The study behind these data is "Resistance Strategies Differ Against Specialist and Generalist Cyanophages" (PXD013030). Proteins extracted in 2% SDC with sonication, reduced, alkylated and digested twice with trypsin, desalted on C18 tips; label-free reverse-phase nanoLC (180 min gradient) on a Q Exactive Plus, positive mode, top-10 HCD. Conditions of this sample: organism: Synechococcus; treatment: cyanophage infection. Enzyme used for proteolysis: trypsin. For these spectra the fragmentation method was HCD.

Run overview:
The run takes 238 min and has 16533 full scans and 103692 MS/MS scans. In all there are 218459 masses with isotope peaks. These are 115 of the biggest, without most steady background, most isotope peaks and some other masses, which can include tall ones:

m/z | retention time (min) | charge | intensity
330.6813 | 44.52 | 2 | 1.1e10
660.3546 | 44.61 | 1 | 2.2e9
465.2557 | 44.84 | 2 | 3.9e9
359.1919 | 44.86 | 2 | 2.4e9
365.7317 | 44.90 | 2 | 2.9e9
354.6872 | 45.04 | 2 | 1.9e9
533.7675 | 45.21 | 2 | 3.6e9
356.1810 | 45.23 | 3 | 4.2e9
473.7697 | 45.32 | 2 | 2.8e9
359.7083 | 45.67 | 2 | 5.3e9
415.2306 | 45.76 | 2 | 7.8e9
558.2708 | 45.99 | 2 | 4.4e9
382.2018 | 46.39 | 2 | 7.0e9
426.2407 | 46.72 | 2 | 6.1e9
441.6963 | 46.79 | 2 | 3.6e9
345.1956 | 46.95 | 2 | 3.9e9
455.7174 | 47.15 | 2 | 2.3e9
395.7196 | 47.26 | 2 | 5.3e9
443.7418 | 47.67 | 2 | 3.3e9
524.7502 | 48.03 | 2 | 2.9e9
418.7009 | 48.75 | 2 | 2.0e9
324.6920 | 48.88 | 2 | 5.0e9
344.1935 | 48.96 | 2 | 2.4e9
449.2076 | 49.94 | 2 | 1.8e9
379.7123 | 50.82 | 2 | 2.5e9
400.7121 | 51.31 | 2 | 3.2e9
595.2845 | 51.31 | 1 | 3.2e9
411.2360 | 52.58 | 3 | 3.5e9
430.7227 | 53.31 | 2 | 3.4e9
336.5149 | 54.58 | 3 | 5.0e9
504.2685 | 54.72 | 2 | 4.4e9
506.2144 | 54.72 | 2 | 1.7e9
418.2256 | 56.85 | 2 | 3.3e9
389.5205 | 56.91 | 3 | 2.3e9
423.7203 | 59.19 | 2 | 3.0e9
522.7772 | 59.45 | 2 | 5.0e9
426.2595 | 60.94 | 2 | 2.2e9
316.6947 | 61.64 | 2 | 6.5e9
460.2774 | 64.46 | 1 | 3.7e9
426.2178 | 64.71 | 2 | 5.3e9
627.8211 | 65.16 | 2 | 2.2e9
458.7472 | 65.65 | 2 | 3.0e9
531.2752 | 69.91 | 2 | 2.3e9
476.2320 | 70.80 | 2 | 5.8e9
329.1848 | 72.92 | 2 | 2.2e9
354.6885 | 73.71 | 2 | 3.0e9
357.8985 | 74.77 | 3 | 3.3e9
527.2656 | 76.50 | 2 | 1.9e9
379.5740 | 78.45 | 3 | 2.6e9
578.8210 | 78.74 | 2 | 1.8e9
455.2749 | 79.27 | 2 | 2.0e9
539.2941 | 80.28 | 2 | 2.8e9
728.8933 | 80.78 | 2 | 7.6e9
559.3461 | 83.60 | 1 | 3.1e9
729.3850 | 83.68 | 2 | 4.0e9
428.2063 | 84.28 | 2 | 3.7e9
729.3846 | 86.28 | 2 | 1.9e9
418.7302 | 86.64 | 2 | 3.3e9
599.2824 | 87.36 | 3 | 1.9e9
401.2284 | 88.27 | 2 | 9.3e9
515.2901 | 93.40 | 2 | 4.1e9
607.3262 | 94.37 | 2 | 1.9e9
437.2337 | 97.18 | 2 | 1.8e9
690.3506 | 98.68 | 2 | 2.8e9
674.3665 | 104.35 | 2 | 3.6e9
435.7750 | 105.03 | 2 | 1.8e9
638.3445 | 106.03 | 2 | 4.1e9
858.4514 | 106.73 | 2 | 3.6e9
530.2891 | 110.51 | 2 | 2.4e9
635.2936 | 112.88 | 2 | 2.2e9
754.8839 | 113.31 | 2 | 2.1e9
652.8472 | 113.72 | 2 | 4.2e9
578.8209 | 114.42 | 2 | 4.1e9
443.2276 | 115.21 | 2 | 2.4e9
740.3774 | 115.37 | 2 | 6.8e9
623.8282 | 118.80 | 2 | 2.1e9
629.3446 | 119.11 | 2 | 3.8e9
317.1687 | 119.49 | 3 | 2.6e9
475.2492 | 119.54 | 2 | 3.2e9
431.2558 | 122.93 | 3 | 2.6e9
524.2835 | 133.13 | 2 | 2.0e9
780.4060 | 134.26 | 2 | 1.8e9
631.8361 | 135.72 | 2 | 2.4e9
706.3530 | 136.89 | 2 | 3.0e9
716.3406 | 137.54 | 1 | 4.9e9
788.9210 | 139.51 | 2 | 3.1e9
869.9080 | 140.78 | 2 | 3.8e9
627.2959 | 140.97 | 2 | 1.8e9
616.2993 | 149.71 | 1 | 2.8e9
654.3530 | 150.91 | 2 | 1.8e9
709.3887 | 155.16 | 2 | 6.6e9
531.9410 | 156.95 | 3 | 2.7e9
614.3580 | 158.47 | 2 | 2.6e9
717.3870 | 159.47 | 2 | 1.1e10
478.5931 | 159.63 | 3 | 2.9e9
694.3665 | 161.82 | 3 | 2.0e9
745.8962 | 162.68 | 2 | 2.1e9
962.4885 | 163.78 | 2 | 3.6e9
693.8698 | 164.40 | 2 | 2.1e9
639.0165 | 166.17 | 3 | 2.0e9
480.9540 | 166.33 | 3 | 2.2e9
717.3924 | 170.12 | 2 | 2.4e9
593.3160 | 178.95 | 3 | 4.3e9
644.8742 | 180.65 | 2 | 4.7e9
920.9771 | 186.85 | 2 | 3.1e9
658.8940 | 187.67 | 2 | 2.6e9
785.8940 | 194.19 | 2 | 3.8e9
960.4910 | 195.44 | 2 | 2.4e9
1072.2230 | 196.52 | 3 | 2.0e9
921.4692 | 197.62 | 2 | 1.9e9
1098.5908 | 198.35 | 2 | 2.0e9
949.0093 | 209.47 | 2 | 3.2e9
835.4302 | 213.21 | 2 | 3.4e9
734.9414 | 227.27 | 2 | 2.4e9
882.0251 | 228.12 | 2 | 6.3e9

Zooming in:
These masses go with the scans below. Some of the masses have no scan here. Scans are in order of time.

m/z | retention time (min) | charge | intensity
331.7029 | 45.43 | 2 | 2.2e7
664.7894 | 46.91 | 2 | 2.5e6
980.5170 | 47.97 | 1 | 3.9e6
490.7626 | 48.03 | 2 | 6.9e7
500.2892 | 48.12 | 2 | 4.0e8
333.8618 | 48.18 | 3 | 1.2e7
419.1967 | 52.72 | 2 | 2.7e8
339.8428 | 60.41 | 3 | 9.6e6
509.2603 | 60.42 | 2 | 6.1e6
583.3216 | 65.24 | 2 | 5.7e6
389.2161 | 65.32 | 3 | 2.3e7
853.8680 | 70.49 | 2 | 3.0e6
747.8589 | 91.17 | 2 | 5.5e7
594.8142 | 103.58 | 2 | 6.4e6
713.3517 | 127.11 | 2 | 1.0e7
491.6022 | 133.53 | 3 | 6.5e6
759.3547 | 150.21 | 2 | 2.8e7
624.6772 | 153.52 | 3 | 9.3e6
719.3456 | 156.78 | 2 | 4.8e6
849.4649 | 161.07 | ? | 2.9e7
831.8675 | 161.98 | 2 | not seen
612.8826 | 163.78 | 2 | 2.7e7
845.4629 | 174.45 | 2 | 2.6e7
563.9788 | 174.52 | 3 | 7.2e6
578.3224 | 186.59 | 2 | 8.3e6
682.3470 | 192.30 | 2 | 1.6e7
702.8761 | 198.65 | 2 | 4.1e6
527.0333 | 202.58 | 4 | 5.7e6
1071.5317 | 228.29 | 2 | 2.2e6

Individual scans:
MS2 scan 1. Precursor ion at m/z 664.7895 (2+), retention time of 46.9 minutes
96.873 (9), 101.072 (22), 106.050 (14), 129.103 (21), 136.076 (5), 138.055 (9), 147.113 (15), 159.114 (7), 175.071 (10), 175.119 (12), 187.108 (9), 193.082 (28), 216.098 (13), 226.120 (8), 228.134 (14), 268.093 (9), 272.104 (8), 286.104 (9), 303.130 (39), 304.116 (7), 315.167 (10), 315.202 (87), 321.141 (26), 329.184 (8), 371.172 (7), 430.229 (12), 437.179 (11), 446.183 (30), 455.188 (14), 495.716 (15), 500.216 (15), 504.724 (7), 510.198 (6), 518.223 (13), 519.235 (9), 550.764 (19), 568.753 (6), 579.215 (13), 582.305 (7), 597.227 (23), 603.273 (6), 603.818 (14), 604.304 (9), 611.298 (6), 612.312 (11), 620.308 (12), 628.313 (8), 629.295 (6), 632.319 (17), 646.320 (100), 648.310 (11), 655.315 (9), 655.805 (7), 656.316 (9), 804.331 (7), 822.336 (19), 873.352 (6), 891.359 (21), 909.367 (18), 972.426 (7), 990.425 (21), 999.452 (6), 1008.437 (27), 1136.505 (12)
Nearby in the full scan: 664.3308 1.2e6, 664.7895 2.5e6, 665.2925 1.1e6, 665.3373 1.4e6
Fragment ions: 106.050 -> y1 +S | 193.082 -> y2 +S | 321.141 -> y3 +Q | 510.198 -> b4 | 597.227 -> b5 +S | 822.336 -> b7 +PQ | 909.367 -> b8 +S | 455.188 -> b8^2 | 1008.437 -> b9 +V | 504.724 -> b9^2 | 1136.505 -> b10 +Q | 568.753 -> b10^2 | 175.071 -> y2-H2O | 303.130 -> y3-H2O | 304.116 -> y3-NH3 | 579.215 -> b5-H2O | 804.331 -> b7-H2O | 891.359 -> b8-H2O | 446.183 -> b8-H2O^2 | 990.425 -> b9-H2O | 495.716 -> b9-H2O^2 | 315.167 -> QSV internal | 437.179 -> HDSP internal | 101.072 -> Q immonium
Sequence: EQHDSPQSVQSS
Probability: 0.99

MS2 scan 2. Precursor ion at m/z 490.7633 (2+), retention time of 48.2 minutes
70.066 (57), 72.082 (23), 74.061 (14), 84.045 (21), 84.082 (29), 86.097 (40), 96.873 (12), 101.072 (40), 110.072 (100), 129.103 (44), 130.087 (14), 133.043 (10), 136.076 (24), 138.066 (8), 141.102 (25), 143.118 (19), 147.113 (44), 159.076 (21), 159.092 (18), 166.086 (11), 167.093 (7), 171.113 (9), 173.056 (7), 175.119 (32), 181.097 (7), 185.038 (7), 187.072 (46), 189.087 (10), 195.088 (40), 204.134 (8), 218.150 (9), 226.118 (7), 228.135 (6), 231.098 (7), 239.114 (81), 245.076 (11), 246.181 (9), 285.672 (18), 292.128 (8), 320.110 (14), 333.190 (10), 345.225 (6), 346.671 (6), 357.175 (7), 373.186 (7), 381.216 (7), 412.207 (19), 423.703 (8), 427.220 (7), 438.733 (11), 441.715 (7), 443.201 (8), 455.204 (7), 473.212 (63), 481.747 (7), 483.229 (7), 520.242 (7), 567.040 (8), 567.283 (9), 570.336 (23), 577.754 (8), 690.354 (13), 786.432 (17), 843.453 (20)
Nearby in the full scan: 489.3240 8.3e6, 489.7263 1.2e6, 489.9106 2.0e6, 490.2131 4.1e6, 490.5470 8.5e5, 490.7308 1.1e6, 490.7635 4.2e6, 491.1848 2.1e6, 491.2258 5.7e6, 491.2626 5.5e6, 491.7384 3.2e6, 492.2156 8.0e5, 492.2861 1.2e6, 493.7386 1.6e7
Fragment ions: 147.113 -> y1 +K | 218.150 -> y2 +A | 786.432 -> y8 | 843.453 -> y9 +G | 195.088 -> b2 +HG | 346.671 -> b7^2 | 129.103 -> y1-H2O | 130.087 -> y1-NH3 | 373.186 -> b8-H2O^2 | 167.093 -> a2 | 70.066 -> P immonium | 84.045 -> E-H2O immonium | 84.082 -> K-NH3 immonium | 86.097 -> L/I immonium | 110.072 -> H immonium
Sequence: HGPEIASAAK
Probability: 0.99

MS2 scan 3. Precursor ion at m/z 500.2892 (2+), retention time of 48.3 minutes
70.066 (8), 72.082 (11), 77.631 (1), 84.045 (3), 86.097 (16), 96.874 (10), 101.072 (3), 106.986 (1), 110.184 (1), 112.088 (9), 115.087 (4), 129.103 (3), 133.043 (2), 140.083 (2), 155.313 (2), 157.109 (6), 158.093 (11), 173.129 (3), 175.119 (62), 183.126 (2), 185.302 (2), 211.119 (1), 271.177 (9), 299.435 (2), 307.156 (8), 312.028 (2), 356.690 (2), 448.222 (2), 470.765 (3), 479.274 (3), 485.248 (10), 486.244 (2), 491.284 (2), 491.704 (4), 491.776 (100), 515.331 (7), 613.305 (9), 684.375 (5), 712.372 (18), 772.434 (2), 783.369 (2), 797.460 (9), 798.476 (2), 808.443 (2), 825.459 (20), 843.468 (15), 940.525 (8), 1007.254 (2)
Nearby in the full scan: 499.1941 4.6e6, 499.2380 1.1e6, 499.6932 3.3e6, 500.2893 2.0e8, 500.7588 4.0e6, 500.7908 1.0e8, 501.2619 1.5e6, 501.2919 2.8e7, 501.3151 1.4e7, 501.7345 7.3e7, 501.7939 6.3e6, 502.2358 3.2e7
Fragment ions: 175.119 -> y1 +R | 515.331 -> y4 +QVL | 772.434 -> y6 +QE | 843.468 -> y7 +A | 485.248 -> b4 | 613.305 -> b5 +Q | 307.156 -> b5^2 | 712.372 -> b6 +V | 356.690 -> b6^2 | 825.459 -> b7 +L | 157.109 -> y1-H2O | 158.093 -> y1-NH3 | 271.177 -> y2-NH3 | 211.119 -> b2-NH3 | 684.375 -> a6 | 797.460 -> a7 | 491.284 -> p-H2O^2 | 491.776 -> p-NH3^2 | 72.082 -> V immonium | 84.045 -> E-H2O immonium | 86.097 -> L/I immonium | 101.072 -> Q immonium | 112.088 -> R-NH3 immonium
Sequence: RAQEQVLR
Probability: 0.99

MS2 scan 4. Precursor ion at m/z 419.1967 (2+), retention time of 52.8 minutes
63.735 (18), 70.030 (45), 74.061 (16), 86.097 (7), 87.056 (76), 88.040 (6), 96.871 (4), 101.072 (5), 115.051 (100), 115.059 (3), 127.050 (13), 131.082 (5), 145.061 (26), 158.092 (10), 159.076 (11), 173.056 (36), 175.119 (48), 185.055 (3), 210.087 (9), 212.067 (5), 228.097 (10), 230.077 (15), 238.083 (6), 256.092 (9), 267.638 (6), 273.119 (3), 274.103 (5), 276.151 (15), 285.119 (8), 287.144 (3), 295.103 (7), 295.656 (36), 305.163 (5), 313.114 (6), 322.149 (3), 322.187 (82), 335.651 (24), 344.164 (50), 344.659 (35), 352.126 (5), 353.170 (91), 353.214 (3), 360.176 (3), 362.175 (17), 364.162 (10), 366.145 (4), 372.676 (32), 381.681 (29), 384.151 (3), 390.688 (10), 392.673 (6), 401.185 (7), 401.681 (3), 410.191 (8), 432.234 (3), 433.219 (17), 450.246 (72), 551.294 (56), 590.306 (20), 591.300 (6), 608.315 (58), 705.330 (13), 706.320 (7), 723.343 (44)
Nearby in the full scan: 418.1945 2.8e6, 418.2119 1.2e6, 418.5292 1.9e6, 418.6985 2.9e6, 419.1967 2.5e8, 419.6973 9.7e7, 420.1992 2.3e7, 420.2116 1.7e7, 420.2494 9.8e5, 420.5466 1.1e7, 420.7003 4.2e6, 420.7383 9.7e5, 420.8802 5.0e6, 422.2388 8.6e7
Fragment ions: 175.119 -> y1 +R | 322.187 -> y2 +F | 723.343 -> y6 | 362.175 -> y6^2 | 158.092 -> y1-NH3 | 305.163 -> y2-NH3 | 705.330 -> y6-H2O | 706.320 -> y6-NH3 | 353.170 -> y6-H2O^2 | 185.055 -> b2-NH3 | 313.114 -> b3-H2O | 384.151 -> b4-H2O | 87.056 -> a1 | 410.191 -> p-H2O^2
Sequence: NSEANFR
Probability: 0.30
Runners-up: something else 0.70

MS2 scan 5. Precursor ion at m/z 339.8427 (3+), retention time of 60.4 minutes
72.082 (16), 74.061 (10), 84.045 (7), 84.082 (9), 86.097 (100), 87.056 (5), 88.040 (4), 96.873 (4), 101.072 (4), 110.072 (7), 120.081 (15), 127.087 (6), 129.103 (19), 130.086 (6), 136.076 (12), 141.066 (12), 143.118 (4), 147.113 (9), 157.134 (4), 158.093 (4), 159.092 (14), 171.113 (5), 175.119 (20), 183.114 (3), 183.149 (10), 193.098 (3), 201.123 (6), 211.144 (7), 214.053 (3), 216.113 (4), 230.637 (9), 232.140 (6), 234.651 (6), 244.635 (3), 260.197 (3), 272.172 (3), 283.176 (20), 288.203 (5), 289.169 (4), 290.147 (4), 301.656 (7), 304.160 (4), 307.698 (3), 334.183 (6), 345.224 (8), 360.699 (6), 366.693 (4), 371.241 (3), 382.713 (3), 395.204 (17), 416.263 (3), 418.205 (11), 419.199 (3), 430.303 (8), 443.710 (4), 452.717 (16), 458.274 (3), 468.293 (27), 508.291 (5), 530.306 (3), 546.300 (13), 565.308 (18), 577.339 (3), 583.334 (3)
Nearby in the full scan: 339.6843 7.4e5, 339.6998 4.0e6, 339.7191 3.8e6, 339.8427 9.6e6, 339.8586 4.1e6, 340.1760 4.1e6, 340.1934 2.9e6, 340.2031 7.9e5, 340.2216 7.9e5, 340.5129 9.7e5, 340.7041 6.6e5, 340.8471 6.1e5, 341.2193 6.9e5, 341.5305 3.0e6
Fragment ions: 175.119 -> y1 +R | 290.147 -> y2 +D | 418.205 -> y3 +Q | 546.300 -> y4 +K | 366.693 -> y5^2 +W | 395.204 -> y6^2 +G | 452.717 -> y7^2 +D | 158.093 -> y1-NH3 | 443.710 -> y7-H2O^2 | 201.123 -> a2 | 84.045 -> Q-NH3 immonium | 84.082 -> K-NH3 immonium | 86.097 -> L/I immonium | 88.040 -> D immonium | 101.072 -> Q immonium | 159.092 -> W immonium
Sequence: LDGWKQDR
Probability: 0.99

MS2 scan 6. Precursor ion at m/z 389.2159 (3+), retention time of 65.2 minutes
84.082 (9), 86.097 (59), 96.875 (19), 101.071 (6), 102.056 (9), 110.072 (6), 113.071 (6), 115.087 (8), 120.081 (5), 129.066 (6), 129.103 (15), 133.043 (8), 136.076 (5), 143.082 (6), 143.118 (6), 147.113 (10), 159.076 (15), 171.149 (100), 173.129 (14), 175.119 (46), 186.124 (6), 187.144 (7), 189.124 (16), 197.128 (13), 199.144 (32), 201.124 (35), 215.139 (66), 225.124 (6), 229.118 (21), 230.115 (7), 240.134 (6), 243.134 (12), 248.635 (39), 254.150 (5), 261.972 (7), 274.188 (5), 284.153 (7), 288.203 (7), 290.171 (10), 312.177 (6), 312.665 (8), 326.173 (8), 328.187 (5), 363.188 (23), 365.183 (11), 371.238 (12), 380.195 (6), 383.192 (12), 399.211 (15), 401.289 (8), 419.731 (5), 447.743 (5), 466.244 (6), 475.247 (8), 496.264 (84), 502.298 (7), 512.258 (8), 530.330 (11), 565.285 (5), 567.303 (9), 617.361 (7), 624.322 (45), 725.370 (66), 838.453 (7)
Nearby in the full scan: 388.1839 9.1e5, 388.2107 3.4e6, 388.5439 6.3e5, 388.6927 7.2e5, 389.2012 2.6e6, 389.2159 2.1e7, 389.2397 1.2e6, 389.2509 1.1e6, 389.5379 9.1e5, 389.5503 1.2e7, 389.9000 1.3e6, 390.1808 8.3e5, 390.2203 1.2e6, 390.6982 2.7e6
Fragment ions: 175.119 -> y1 +R | 312.177 -> y2 +H | 399.211 -> y3 +S | 496.264 -> y4 +P | 248.635 -> y4^2 | 567.303 -> y5 +A | 284.153 -> y5^2 | 624.322 -> y6 +G | 312.665 -> y6^2 | 725.370 -> y7 +T | 363.188 -> y7^2 | 838.453 -> y8 +I | 419.731 -> y8^2 | 199.144 -> b2 +VV | 328.187 -> b3 +E | 475.247 -> y9-H2O^2 | 171.149 -> a2 | 101.071 -> GA-CO internal | 129.066 -> GA internal | 159.076 -> TG internal | 187.144 -> IT-CO internal | 197.128 -> IT-H2O internal | 201.124 -> VE-CO internal | 215.139 -> IT internal | 225.124 -> EI-H2O internal | 229.118 -> VE internal | 230.115 -> TGA internal | 243.134 -> EI internal | 86.097 -> L/I immonium | 102.056 -> E immonium | 110.072 -> H immonium
Sequence: VVEITGAPSHR
Probability: 0.99

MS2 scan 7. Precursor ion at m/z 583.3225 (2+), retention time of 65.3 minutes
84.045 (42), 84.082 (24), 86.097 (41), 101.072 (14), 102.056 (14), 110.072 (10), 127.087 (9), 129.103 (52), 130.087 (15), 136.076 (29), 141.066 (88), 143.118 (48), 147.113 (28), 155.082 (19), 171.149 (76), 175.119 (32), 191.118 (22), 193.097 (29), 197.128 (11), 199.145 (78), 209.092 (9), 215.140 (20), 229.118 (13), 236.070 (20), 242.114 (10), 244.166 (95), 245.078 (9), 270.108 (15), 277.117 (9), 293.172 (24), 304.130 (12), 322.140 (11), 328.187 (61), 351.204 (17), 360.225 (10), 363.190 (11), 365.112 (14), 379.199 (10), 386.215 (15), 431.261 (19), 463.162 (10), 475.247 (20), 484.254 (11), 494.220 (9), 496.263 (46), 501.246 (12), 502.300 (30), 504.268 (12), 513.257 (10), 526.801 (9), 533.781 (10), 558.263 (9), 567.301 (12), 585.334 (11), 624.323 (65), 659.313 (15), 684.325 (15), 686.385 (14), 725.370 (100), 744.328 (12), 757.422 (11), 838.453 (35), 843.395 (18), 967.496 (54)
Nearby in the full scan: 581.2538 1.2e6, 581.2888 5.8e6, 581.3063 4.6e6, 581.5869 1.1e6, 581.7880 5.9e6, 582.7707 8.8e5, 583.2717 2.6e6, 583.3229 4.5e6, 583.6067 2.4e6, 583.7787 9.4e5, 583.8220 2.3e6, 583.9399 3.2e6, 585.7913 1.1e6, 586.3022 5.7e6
Same neutral mass as scan 6, at another charge and at about the same time. Recurring here: that scan's b3, y1, y4, y5, y6, y7, y7^2 and y8.
Fragment ions: 175.119 -> y1 +R | 496.263 -> y4 +PSH | 567.301 -> y5 +A | 624.323 -> y6 +G | 725.370 -> y7 +T | 363.190 -> y7^2 | 838.453 -> y8 +I | 967.496 -> y9 +E | 484.254 -> y9^2 | 533.781 -> y10^2 +V | 199.145 -> b2 +VV | 328.187 -> b3 +E | 475.247 -> y9-H2O^2 | 171.149 -> a2 | 197.128 -> IT-H2O internal | 215.140 -> IT internal | 229.118 -> VE internal | 84.045 -> E-H2O immonium | 86.097 -> L/I immonium | 102.056 -> E immonium | 110.072 -> H immonium
Sequence: VVEITGAPSHR
Probability: 0.99

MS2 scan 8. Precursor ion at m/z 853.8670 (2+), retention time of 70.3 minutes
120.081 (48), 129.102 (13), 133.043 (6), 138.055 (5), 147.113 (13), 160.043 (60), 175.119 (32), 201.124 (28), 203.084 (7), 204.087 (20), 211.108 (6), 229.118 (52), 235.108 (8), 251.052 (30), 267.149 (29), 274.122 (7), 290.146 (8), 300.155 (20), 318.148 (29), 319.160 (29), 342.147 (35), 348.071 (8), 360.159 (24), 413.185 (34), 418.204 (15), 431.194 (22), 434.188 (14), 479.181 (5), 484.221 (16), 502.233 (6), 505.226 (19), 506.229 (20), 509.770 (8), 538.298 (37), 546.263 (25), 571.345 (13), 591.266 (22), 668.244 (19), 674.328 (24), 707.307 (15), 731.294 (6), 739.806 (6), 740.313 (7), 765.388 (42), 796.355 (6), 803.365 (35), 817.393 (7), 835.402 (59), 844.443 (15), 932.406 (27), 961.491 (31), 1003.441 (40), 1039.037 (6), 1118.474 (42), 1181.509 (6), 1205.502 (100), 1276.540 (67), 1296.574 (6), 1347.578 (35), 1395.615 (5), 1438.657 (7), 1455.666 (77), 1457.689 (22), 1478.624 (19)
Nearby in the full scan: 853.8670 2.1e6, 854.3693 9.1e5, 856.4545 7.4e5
Fragment ions: 175.119 -> y1 +R | 290.146 -> y2 +D | 418.204 -> y3 +Q | 546.263 -> y4 +Q | 674.328 -> y5 +Q | 803.365 -> y6 +E | 932.406 -> y7 +E | 1003.441 -> y8 +A | 1118.474 -> y9 +D | 1205.502 -> y10 +S | 1276.540 -> y11 +A | 1347.578 -> y12 +A | 1478.624 -> y13 +M | 739.806 -> y13^2 | 229.118 -> b2 +EV | 360.159 -> b3 +M | 431.194 -> b4 +A | 502.233 -> b5 +A | 731.294 -> y13-NH3^2 | 211.108 -> b2-H2O | 342.147 -> b3-H2O | 413.185 -> b4-H2O | 484.221 -> b5-H2O | 201.124 -> a2 | 203.084 -> MA internal | 274.122 -> MAA internal | 740.313 -> y13^2 M+1
Sequence: EVMAASDAEEQQQDR
Probability: 0.99

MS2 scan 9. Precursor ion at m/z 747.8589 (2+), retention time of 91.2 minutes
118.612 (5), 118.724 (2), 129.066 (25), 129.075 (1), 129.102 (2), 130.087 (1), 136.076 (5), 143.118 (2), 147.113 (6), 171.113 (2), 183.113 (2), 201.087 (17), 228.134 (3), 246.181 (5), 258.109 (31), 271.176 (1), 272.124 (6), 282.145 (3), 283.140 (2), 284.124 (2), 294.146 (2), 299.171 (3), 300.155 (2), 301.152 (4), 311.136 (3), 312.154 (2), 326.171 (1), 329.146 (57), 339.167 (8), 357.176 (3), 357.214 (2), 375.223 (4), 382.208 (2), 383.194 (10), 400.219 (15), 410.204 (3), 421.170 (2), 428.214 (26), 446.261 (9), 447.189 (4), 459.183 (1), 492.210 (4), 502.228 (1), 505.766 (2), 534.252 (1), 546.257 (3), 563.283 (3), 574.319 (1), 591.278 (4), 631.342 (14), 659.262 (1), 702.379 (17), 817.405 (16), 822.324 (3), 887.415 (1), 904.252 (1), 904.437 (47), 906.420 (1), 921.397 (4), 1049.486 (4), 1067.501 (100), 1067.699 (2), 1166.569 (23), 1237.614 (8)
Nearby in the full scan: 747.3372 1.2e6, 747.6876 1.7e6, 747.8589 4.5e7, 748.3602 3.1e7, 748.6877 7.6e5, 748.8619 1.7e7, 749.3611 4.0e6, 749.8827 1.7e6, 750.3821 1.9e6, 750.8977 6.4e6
Fragment ions: 147.113 -> y1 +K | 246.181 -> y2 +V | 375.223 -> y3 +E | 446.261 -> y4 +A | 574.319 -> y5 +Q | 631.342 -> y6 +G | 702.379 -> y7 +A | 817.405 -> y8 +D | 904.437 -> y9 +S | 1067.501 -> y10 +Y | 534.252 -> y10^2 | 1166.569 -> y11 +V | 1237.614 -> y12 +A | 129.066 -> b2 +GA | 258.109 -> b3 +E | 329.146 -> b4 +A | 428.214 -> b5 +V | 591.278 -> b6 +Y | 921.397 -> b10 | 129.102 -> y1-H2O | 130.087 -> y1-NH3 | 357.214 -> y3-H2O | 887.415 -> y9-NH3 | 1049.486 -> y10-H2O | 311.136 -> b4-H2O | 410.204 -> b5-H2O | 301.152 -> a4 | 400.219 -> a5 | 563.283 -> a6 | 143.118 -> AV-CO internal | 171.113 -> AV internal | 201.087 -> AE internal | 272.124 -> AEA internal | 282.145 -> EAV-H2O internal | 300.155 -> EAV internal | 136.076 -> Y immonium
Sequence: GAEAVYSDAGQAEVK
Probability: 0.99

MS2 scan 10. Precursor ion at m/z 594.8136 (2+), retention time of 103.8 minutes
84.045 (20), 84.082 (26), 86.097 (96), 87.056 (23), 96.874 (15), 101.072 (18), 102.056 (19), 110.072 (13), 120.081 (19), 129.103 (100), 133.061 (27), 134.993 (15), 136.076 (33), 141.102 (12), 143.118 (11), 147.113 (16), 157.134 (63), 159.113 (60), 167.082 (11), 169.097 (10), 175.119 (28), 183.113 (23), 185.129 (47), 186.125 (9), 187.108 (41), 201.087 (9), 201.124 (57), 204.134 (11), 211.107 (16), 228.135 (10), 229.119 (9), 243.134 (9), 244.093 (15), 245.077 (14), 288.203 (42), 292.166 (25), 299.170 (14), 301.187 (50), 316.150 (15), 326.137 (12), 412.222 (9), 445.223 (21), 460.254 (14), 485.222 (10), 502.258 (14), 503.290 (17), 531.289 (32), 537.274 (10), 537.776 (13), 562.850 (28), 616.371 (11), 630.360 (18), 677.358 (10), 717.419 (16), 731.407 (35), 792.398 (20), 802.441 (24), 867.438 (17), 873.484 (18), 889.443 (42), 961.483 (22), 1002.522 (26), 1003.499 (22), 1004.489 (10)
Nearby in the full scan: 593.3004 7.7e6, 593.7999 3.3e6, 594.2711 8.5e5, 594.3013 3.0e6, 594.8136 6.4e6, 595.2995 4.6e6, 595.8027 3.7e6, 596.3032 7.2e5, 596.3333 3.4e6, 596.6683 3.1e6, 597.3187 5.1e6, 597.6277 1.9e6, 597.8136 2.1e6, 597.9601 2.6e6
Fragment ions: 175.119 -> y1 +R | 288.203 -> y2 +I | 460.254 -> y4 +GD | 531.289 -> y5 +A | 630.360 -> y6 +V | 731.407 -> y7 +T | 802.441 -> y8 +A | 873.484 -> y9 +A | 1002.522 -> y10 +E | 187.108 -> b2 +SV | 316.150 -> b3 +E | 169.097 -> b2-H2O | 159.113 -> a2 | 228.135 -> VAG internal | 244.093 -> AGD internal | 84.045 -> E-H2O immonium | 86.097 -> L/I immonium | 102.056 -> E immonium
Sequence: SVEAATVAGDIR
Probability: 0.99

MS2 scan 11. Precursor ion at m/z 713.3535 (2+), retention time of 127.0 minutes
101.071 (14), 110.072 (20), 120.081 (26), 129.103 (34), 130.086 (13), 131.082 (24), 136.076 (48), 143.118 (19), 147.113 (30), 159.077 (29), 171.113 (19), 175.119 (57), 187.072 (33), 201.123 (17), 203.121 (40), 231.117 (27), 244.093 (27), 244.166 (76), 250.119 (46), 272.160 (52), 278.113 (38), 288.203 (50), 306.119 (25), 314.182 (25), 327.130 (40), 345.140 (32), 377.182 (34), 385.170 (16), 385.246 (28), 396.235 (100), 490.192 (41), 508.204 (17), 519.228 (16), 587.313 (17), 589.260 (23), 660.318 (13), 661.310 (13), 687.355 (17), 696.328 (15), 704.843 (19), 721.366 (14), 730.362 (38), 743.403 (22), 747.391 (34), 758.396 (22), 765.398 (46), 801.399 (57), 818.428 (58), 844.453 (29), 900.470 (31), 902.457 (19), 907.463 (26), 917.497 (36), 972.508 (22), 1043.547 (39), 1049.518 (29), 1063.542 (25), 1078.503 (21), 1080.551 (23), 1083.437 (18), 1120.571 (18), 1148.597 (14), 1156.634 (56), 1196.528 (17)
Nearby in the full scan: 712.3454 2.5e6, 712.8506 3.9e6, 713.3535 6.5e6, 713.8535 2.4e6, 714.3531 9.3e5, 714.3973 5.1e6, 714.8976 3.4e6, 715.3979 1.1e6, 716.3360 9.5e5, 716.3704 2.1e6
Fragment ions: 147.113 -> y1 +K | 765.398 -> y6 | 902.457 -> y7 +H | 1049.518 -> y8 +F | 1148.597 -> y9 +V | 278.113 -> b2 +NY | 377.182 -> b3 +V | 661.310 -> b5 +FH | 129.103 -> y1-H2O | 130.086 -> y1-NH3 | 250.119 -> a2 | 704.843 -> p-NH3^2 | 101.071 -> Q immonium | 110.072 -> H immonium | 120.081 -> F immonium | 136.076 -> Y immonium
Sequence: NYVFHPYQMVK
Probability: 0.99

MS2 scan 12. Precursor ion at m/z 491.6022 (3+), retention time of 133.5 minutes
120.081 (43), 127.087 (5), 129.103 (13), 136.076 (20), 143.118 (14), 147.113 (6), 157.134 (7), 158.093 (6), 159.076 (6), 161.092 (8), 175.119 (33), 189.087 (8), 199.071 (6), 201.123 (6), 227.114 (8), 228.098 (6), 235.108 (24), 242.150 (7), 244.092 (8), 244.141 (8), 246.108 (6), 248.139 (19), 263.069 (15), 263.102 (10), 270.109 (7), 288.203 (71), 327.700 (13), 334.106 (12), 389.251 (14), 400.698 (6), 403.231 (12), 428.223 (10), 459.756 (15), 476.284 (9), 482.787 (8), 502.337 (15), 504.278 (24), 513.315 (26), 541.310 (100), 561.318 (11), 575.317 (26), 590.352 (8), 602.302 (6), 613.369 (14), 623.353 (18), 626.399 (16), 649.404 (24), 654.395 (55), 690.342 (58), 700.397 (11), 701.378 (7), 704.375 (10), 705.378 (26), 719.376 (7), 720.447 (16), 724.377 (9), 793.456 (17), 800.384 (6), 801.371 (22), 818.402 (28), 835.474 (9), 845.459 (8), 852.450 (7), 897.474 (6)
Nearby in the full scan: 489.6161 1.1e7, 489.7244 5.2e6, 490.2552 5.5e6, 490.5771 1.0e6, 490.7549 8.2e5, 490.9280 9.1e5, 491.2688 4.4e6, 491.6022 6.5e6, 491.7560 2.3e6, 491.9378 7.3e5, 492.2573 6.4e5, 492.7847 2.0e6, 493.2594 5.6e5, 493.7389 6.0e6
Fragment ions: 175.119 -> y1 +R | 288.203 -> y2 +L | 403.231 -> y3 +D | 504.278 -> y4 +T | 575.317 -> y5 +A | 690.342 -> y6 +D | 818.402 -> y7 +Q | 244.141 -> b2 +SR | 428.223 -> b4 +PS | 541.310 -> b5 +L | 654.395 -> b6 +L | 327.700 -> b6^2 | 897.474 -> b8 +QD | 158.093 -> y1-NH3 | 800.384 -> y7-H2O | 801.371 -> y7-NH3 | 400.698 -> y7-H2O^2 | 227.114 -> b2-NH3 | 513.315 -> a5 | 626.399 -> a6 | 201.123 -> SL internal | 242.150 -> LQ internal | 244.092 -> QD internal
Sequence: SRPSLLQDATDLR via the M+1 peak
Probability: 0.99

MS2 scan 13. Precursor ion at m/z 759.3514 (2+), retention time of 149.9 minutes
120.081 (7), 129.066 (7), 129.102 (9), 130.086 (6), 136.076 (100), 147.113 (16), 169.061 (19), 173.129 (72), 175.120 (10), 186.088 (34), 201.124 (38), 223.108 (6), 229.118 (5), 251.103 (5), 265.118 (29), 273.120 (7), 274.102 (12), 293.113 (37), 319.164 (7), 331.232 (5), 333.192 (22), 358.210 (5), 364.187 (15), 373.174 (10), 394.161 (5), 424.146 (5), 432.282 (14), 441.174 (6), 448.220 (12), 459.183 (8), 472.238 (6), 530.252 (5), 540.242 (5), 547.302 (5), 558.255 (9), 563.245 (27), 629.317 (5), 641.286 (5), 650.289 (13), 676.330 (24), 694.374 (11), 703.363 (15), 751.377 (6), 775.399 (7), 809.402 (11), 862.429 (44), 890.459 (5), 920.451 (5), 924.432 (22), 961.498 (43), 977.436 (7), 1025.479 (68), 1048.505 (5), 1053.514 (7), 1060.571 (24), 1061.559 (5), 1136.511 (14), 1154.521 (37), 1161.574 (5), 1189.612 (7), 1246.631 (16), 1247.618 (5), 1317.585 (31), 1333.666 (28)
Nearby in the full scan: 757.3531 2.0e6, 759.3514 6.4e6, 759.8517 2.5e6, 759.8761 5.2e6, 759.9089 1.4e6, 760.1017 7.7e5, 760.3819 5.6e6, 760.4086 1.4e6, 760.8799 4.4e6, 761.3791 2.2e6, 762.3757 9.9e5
Fragment ions: 147.113 -> y1 +K | 331.232 -> y3 +AL | 432.282 -> y4 +T | 694.374 -> y6 +FD | 809.402 -> y7 +D | 924.432 -> y8 +D | 1025.479 -> y9 +T | 1154.521 -> y10 +E | 1317.585 -> y11 +Y | 201.124 -> b2 +SL | 364.187 -> b3 +Y | 129.102 -> y1-H2O | 130.086 -> y1-NH3 | 1136.511 -> y10-H2O | 650.289 -> y11-H2O^2 | 173.129 -> a2 | 265.118 -> YE-CO internal | 293.113 -> YE internal | 394.161 -> YET internal | 120.081 -> F immonium | 136.076 -> Y immonium
Sequence: SLYETDDFDTALK
Probability: 0.90

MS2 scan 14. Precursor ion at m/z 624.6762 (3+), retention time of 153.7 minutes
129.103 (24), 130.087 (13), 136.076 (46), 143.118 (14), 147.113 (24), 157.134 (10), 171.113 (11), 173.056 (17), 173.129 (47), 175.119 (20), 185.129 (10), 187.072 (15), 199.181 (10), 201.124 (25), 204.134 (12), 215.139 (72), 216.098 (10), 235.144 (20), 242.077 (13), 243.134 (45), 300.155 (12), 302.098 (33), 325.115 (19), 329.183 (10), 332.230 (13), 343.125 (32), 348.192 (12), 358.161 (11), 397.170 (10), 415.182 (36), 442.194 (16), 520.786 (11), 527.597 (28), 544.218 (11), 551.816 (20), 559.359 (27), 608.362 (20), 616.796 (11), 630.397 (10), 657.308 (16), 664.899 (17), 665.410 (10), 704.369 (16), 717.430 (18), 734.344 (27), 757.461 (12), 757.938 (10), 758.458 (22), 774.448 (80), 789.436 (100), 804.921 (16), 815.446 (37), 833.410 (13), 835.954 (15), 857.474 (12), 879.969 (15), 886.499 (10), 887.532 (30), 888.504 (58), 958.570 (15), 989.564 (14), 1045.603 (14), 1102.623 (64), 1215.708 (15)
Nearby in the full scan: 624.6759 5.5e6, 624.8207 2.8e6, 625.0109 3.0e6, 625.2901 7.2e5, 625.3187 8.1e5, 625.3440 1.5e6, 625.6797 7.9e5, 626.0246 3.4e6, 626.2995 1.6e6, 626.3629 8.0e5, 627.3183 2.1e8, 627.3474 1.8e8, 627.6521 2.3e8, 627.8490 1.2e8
Fragment ions: 147.113 -> y1 +K | 332.230 -> y2 +K(+57.02) | 559.359 -> y5 +GGL | 630.397 -> y6 +A | 717.430 -> y7 +S | 774.448 -> y8 +G | 887.532 -> y9 +L | 958.570 -> y10 +A | 1045.603 -> y11 +S | 1102.623 -> y12 +G | 551.816 -> y12^2 | 1215.708 -> y13 +I | 608.362 -> y13^2 | 664.899 -> y14^2 +L | 757.938 -> y16^2 +GE | 815.446 -> y17^2 +D | 879.969 -> y18^2 +E | 243.134 -> b2 +IE | 358.161 -> b3 +D | 415.182 -> b4 +G | 657.308 -> b6 +EL | 129.103 -> y1-H2O | 130.087 -> y1-NH3 | 397.170 -> b4-H2O | 215.139 -> a2 | 143.118 -> IG-CO internal | 157.134 -> AL-CO internal | 171.113 -> IG internal | 173.056 -> DG internal | 185.129 -> AL internal | 187.072 -> GE internal | 216.098 -> GSA internal | 300.155 -> GEL internal | 302.098 -> EDG internal | 329.183 -> IGSA internal
Sequence: IEDGELIGSALGSAGGLK(+57.02)K
Probability: 0.75
Runners-up: something else 0.25

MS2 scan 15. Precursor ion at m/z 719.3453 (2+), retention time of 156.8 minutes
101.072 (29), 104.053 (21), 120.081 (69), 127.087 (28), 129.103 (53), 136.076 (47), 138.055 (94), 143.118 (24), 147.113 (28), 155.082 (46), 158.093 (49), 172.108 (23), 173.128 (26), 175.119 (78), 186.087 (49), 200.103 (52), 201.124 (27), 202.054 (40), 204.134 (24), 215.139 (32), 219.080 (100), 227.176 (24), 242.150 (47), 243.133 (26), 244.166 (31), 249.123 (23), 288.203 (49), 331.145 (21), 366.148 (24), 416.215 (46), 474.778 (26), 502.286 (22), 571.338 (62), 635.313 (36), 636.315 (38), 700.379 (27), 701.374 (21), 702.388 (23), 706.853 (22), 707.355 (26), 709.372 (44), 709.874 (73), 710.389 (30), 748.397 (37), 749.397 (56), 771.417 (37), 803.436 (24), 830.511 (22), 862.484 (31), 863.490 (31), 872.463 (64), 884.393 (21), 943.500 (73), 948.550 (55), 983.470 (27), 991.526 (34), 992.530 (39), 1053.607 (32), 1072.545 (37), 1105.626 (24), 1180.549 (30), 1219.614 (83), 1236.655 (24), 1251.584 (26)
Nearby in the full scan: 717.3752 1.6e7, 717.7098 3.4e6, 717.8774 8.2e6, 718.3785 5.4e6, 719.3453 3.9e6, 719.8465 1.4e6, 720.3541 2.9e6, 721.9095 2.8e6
Fragment ions: 175.119 -> y1 +R | 288.203 -> y2 +L | 571.338 -> y4 +PW | 700.379 -> y5 +E | 771.417 -> y6 +A | 872.463 -> y7 +T | 943.500 -> y8 +A | 1072.545 -> y9 +E | 1219.614 -> y10 +F | 219.080 -> b2 +AM(+15.99) | 366.148 -> b3 +F | 158.093 -> y1-NH3 | 155.082 -> b2-CH4SO | 104.053 -> M immonium | 120.081 -> F immonium
Sequence: AM(+15.99)FEATAEPWLR
Probability: 0.99

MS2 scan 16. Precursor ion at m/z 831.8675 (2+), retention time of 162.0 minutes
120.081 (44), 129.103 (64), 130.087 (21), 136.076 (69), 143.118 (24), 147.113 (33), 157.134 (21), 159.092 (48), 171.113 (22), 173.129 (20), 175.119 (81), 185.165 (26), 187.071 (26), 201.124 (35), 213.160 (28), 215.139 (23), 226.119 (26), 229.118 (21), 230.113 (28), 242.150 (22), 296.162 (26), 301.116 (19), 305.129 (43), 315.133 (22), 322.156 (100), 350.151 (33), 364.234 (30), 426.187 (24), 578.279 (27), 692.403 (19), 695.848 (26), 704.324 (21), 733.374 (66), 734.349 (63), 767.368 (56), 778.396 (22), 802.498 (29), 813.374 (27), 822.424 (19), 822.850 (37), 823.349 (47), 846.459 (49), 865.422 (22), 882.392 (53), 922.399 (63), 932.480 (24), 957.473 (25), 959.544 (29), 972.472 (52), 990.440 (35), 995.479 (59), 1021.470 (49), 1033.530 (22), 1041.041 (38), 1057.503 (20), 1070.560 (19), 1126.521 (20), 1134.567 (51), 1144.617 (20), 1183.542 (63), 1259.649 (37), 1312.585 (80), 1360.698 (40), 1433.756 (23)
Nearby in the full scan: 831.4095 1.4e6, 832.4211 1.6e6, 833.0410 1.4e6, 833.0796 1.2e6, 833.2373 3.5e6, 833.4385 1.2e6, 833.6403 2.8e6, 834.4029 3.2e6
Fragment ions: 175.119 -> y1 +R | 767.368 -> y7 | 882.392 -> y8 +D | 995.479 -> y9 +L | 1126.521 -> y10 +M | 1183.542 -> y11 +G | 1312.585 -> y12 +E | 350.151 -> b2 +WY | 322.156 -> a2 | 822.850 -> p-NH3^2 | 136.076 -> Y immonium | 159.092 -> W immonium | 823.349 -> p-NH3^2 M+1
Sequence: WYEGMLDSGYEGVR via the M+1 peak
Probability: 0.99

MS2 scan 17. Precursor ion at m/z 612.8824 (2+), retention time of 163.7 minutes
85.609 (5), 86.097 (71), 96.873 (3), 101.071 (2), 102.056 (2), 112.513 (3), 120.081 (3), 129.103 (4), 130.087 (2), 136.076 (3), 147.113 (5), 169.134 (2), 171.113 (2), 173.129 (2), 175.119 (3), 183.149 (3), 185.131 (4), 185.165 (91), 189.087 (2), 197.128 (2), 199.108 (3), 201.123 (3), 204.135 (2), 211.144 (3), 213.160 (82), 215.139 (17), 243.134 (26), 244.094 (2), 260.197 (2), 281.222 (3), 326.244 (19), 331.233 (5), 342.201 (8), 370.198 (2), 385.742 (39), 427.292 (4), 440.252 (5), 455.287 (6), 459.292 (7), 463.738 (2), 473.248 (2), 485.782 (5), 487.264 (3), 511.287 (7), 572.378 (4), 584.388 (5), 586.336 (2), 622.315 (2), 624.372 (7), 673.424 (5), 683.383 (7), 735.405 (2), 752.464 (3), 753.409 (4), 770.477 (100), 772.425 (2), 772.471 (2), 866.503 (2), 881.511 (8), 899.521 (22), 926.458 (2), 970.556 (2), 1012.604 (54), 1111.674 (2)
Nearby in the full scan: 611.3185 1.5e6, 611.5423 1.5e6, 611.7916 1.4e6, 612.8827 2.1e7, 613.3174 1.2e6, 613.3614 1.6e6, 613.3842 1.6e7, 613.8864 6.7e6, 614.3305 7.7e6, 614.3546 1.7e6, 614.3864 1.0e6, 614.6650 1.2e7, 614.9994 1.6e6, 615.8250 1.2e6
Fragment ions: 147.113 -> y1 +K | 260.197 -> y2 +L | 331.233 -> y3 +A | 459.292 -> y4 +Q | 572.378 -> y5 +L | 673.424 -> y6 +T | 770.477 -> y7 +P | 385.742 -> y7^2 | 899.521 -> y8 +E | 1012.604 -> y9 +L | 1111.674 -> y10 +V | 213.160 -> b2 +LV | 326.244 -> b3 +L | 455.287 -> b4 +E | 129.103 -> y1-H2O | 130.087 -> y1-NH3 | 752.464 -> y7-H2O | 881.511 -> y8-H2O | 185.165 -> a2 | 427.292 -> a4 | 171.113 -> PT-CO internal | 197.128 -> TL-H2O internal | 199.108 -> PT internal | 215.139 -> TL internal | 243.134 -> LE internal | 342.201 -> VLE internal | 440.252 -> PTLQ internal | 511.287 -> PTLQA internal | 624.372 -> PTLQAL internal | 86.097 -> L/I immonium | 101.071 -> Q immonium | 102.056 -> E immonium
Sequence: LVLEPTLQALK
Probability: 0.99

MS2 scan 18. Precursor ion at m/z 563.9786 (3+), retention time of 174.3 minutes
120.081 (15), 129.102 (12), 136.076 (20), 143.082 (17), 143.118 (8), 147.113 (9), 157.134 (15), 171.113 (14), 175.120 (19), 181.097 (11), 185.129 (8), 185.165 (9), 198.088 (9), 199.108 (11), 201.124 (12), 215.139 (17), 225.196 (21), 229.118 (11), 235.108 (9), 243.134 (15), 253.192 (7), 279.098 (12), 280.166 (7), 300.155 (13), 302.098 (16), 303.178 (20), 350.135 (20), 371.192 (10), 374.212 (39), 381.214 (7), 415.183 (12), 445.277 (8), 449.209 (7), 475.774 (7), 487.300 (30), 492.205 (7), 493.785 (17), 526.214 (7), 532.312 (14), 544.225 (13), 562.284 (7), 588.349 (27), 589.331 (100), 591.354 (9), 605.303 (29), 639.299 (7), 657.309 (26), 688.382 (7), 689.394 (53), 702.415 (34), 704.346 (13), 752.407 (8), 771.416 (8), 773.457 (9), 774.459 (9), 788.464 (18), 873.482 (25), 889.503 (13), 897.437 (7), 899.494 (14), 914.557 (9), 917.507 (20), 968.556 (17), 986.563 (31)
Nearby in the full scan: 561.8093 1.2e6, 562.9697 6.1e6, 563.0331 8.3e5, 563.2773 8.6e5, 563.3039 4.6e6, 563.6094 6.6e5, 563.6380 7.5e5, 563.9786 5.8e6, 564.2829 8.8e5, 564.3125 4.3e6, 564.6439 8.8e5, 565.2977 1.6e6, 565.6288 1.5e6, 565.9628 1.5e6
Fragment ions: 175.120 -> y1 +R | 303.178 -> y3 +GA | 374.212 -> y4 +A | 487.300 -> y5 +L | 588.349 -> y6 +T | 689.394 -> y7 +T | 788.464 -> y8 +V | 889.503 -> y9 +T | 986.563 -> y10 +P | 493.785 -> y10^2 | 143.082 -> b2 +AA | 371.192 -> b4 +LD | 968.556 -> y10-H2O | 300.155 -> ALD internal | 350.135 -> DYA internal | 136.076 -> Y immonium
Sequence: AALDYAVPTVTTLAGAR
Probability: 0.99
Further peaks fit a co-eluting peptide: IEDGELIGSALGSAGGLK (3+, m/z 562.97): 147.113 -> y1 | 243.134 -> b2 | 415.183 -> b4 | 445.277 -> y5 | 532.312 -> y6 | 544.225 -> b5 | 589.331 -> y7 | 657.309 -> b6 | 702.415 -> y8 | 773.457 -> y9 | 917.507 -> y11

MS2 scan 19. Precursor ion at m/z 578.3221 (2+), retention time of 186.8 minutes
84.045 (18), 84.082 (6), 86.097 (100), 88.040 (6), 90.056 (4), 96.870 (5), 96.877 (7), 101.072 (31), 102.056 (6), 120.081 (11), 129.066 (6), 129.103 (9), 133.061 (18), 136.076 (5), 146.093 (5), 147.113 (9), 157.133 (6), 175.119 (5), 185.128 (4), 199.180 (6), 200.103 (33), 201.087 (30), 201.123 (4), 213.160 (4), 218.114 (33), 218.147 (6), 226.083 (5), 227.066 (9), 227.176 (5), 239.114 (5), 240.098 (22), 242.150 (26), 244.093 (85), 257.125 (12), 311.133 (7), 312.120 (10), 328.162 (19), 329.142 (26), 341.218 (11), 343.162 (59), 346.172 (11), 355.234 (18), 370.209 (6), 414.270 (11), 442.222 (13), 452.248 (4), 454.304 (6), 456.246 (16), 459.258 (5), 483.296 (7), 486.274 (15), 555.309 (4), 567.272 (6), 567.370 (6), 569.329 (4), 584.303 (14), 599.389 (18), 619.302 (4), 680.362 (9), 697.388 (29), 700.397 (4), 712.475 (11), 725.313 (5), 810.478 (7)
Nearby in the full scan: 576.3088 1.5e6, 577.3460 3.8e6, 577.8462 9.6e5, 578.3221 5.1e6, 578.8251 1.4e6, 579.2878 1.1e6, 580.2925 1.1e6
Fragment ions: 90.056 -> y1 +A | 218.114 -> y2 +Q | 346.172 -> y3 +Q | 459.258 -> y4 +L | 700.397 -> y6 +QL | 244.093 -> b2 +DQ | 343.162 -> b3 +V | 456.246 -> b4 +I | 584.303 -> b5 +Q | 697.388 -> b6 +L | 810.478 -> b7 +L | 200.103 -> y2-H2O | 201.087 -> y2-NH3 | 328.162 -> y3-H2O | 329.142 -> y3-NH3 | 555.309 -> y5-NH3 | 226.083 -> b2-H2O | 227.066 -> b2-NH3 | 567.272 -> b5-NH3 | 680.362 -> b6-NH3 | 88.040 -> a1 | 199.180 -> LL-CO internal | 213.160 -> VI internal | 227.176 -> LL internal | 242.150 -> IQ internal | 257.125 -> QQ internal | 341.218 -> QVI internal | 355.234 -> IQL internal | 370.209 -> LQQ internal | 454.304 -> VIQL internal | 483.296 -> QLLQ internal | 84.045 -> Q-NH3 immonium | 86.097 -> L/I immonium | 101.072 -> Q immonium
Sequence: DQVIQLLQQA
Probability: 0.99

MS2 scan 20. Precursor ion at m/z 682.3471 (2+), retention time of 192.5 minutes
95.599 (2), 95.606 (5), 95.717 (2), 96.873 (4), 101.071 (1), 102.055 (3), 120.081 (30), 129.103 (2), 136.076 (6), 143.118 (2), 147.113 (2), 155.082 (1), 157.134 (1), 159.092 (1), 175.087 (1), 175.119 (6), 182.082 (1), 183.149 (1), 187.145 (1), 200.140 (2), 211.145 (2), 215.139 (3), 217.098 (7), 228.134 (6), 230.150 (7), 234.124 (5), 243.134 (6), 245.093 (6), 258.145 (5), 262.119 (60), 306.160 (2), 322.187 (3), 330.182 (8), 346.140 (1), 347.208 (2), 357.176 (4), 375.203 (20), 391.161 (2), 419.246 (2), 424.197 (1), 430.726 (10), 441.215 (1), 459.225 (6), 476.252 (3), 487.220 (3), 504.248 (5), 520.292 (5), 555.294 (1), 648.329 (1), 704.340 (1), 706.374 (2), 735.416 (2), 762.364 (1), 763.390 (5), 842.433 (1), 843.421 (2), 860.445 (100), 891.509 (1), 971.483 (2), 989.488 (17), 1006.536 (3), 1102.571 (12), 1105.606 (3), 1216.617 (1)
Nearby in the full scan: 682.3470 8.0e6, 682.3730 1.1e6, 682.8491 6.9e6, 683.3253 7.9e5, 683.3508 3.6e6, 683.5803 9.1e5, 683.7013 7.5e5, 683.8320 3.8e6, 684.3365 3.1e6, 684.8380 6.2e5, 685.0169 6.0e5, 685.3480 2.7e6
Fragment ions: 175.119 -> y1 +R | 306.160 -> y2 +M | 419.246 -> y3 +L | 520.292 -> y4 +T | 706.374 -> y5 +W | 763.390 -> y6 +G | 860.445 -> y7 +P | 430.726 -> y7^2 | 989.488 -> y8 +E | 1102.571 -> y9 +L | 1216.617 -> y10 +N | 262.119 -> b2 +FN | 375.203 -> b3 +L | 504.248 -> b4 +E | 842.433 -> y7-H2O | 843.421 -> y7-NH3 | 971.483 -> y8-H2O | 245.093 -> b2-NH3 | 487.220 -> b4-NH3 | 234.124 -> a2 | 347.208 -> a3 | 476.252 -> a4 | 155.082 -> PG internal | 187.145 -> TL-CO internal | 200.140 -> NL-CO internal | 215.139 -> TL internal | 228.134 -> NL internal | 243.134 -> LE internal | 357.176 -> NLE internal | 555.294 -> PGWTL internal | 102.055 -> E immonium | 120.081 -> F immonium | 159.092 -> W immonium
Sequence: FNLEPGWTLMR
Probability: 0.99

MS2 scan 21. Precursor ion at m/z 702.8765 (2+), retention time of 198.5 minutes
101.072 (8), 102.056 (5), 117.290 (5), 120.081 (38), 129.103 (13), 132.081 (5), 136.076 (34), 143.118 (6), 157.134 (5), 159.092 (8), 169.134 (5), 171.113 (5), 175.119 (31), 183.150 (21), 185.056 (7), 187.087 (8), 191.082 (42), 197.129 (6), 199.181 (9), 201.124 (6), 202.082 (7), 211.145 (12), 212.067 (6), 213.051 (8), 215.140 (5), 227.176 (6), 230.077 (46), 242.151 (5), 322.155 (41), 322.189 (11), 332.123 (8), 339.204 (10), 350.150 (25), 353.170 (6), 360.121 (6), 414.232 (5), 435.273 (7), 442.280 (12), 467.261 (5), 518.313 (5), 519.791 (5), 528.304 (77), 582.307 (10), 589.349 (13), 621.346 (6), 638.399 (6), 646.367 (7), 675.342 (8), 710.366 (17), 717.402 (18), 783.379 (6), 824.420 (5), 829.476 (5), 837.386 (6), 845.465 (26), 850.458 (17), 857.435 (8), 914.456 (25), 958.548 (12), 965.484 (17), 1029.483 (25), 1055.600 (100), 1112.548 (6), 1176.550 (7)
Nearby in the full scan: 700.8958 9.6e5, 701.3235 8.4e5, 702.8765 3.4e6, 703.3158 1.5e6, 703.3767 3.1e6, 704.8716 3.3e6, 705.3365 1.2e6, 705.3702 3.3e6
Fragment ions: 175.119 -> y1 +R | 442.280 -> y4 +GPL | 589.349 -> y5 +F | 717.402 -> y6 +Q | 845.465 -> y7 +Q | 958.548 -> y8 +L | 1055.600 -> y9 +P | 528.304 -> y9^2 | 621.346 -> y10^2 +W | 350.150 -> b2 +YW | 519.791 -> y9-NH3^2 | 322.155 -> a2 | 183.150 -> PL-CO internal | 211.145 -> PL internal | 242.151 -> LQ internal | 339.204 -> PLQ internal | 467.261 -> PLQQ internal | 101.072 -> Q immonium | 120.081 -> F immonium | 136.076 -> Y immonium | 159.092 -> W immonium
Sequence: YWPLQQFGPLR
Probability: 0.99

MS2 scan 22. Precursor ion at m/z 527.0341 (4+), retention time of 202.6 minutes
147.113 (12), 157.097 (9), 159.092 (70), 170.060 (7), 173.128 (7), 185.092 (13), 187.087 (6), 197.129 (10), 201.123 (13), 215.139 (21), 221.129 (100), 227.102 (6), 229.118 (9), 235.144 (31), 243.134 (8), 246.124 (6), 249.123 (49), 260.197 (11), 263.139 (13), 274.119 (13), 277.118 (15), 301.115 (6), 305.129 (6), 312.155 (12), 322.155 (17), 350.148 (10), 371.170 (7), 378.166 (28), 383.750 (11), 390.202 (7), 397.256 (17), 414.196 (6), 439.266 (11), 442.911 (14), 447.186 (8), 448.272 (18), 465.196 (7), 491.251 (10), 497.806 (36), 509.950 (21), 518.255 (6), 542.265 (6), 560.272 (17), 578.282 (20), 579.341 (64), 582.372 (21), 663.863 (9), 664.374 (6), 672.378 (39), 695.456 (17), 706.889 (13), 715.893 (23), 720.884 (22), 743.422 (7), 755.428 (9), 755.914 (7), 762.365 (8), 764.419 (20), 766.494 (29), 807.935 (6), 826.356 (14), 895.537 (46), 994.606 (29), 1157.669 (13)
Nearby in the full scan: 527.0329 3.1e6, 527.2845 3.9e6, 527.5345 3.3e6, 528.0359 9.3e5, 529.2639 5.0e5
Fragment ions: 147.113 -> y1 +K | 260.197 -> y2 +I | 397.256 -> y3 +H | 582.372 -> y4 +K(+57.02) | 695.456 -> y5 +L | 766.494 -> y6 +A | 383.750 -> y6^2 | 895.537 -> y7 +E | 448.272 -> y7^2 | 994.606 -> y8 +V | 497.806 -> y8^2 | 1157.669 -> y9 +Y | 579.341 -> y9^2 | 672.378 -> y10^2 +W | 715.893 -> y11^2 +S | 764.419 -> y12^2 +P | 509.950 -> y12^3 | 807.935 -> y13^2 +S | 249.123 -> b2 +TF | 378.166 -> b3 +E | 491.251 -> b4 +L | 578.282 -> b5 +S | 762.365 -> b7 +PS | 439.266 -> y7-H2O^2 | 663.863 -> y10-NH3^2 | 706.889 -> y11-H2O^2 | 560.272 -> b5-H2O | 221.129 -> a2 | 157.097 -> SP-CO internal | 173.128 -> LS-CO internal | 185.092 -> SP internal | 201.123 -> LS internal | 215.139 -> EL-CO internal | 229.118 -> VE internal | 235.144 -> YV-CO internal | 243.134 -> EL internal | 246.124 -> SW-CO internal | 263.139 -> YV internal | 274.119 -> SW internal | 277.118 -> FE internal | 322.155 -> WY-CO internal | 350.148 -> WY internal | 371.170 -> PSW internal | 390.202 -> FEL internal | 159.092 -> W immonium
Sequence: TFELSPSWYVEALK(+57.02)HIK
Probability: 0.85
Runners-up: something else 0.15

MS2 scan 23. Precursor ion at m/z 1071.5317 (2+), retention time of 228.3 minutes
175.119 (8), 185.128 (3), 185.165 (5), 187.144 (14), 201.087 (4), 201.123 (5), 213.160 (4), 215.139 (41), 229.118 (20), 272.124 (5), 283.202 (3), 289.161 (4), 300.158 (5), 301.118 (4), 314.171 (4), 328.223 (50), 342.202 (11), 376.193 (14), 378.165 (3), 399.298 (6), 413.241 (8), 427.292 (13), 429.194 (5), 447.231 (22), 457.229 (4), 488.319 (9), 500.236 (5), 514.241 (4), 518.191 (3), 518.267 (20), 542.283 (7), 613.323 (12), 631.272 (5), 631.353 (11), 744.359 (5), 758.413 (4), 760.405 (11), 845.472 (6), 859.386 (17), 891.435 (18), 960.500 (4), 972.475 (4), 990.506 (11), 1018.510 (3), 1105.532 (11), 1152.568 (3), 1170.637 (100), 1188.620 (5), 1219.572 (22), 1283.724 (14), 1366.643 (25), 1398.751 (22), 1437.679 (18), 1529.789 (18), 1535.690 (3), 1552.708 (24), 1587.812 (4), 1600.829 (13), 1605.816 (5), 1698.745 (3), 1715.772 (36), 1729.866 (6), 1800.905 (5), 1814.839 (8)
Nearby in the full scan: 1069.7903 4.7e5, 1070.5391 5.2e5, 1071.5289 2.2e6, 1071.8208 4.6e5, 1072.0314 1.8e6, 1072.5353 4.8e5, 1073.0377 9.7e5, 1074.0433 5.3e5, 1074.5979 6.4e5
Fragment ions: 175.119 -> y1 +R | 289.161 -> y2 +N | 376.193 -> y3 +S | 447.231 -> y4 +A | 518.267 -> y5 +A | 631.353 -> y6 +L | 891.435 -> y8 +ME | 990.506 -> y9 +V | 1105.532 -> y10 +D | 1219.572 -> y11 +N | 1366.643 -> y12 +F | 1437.679 -> y13 +A | 1552.708 -> y14 +D | 1715.772 -> y15 +Y | 1814.839 -> y16 +V | 215.139 -> b2 +TL | 328.223 -> b3 +L | 427.292 -> b4 +V | 1152.568 -> b10 | 1535.690 -> y14-NH3 | 1698.745 -> y15-NH3 | 758.413 -> b7-H2O | 187.144 -> a2 | 399.298 -> a4 | 185.128 -> LA internal | 185.165 -> LV-CO internal | 213.160 -> LV internal | 314.171 -> ELA internal | 378.165 -> VYD internal
Sequence: TLLVYDAFNDVMELAASNR
Probability: 0.99

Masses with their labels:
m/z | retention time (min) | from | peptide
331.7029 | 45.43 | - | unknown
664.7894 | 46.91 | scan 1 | EQHDSPQSVQSS
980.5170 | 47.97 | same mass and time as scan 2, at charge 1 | HGPEIASAAK
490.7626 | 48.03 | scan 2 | HGPEIASAAK
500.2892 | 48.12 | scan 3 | RAQEQVLR
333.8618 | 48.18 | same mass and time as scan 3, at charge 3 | RAQEQVLR
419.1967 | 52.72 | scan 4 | NSEANFR (only a guess)
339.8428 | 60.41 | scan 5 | LDGWKQDR
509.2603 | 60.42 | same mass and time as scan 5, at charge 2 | LDGWKQDR
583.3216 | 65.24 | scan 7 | VVEITGAPSHR
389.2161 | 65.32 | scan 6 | VVEITGAPSHR
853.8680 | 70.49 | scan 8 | EVMAASDAEEQQQDR
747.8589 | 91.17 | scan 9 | GAEAVYSDAGQAEVK
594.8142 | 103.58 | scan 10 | SVEAATVAGDIR
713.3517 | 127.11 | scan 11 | NYVFHPYQMVK
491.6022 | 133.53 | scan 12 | SRPSLLQDATDLR via the M+1 peak
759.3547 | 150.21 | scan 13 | SLYETDDFDTALK
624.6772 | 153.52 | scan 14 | IEDGELIGSALGSAGGLK(+57.02)K (uncertain)
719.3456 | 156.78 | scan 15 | AM(+15.99)FEATAEPWLR
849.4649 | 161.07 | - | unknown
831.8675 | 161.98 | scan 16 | WYEGMLDSGYEGVR via the M+1 peak
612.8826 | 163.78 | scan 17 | LVLEPTLQALK
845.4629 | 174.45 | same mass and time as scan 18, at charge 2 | AALDYAVPTVTTLAGAR
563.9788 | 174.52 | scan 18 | AALDYAVPTVTTLAGAR
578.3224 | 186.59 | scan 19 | DQVIQLLQQA
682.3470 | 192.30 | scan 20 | FNLEPGWTLMR
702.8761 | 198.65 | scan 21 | YWPLQQFGPLR
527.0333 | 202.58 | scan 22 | TFELSPSWYVEALK(+57.02)HIK
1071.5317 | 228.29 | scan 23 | TLLVYDAFNDVMELAASNR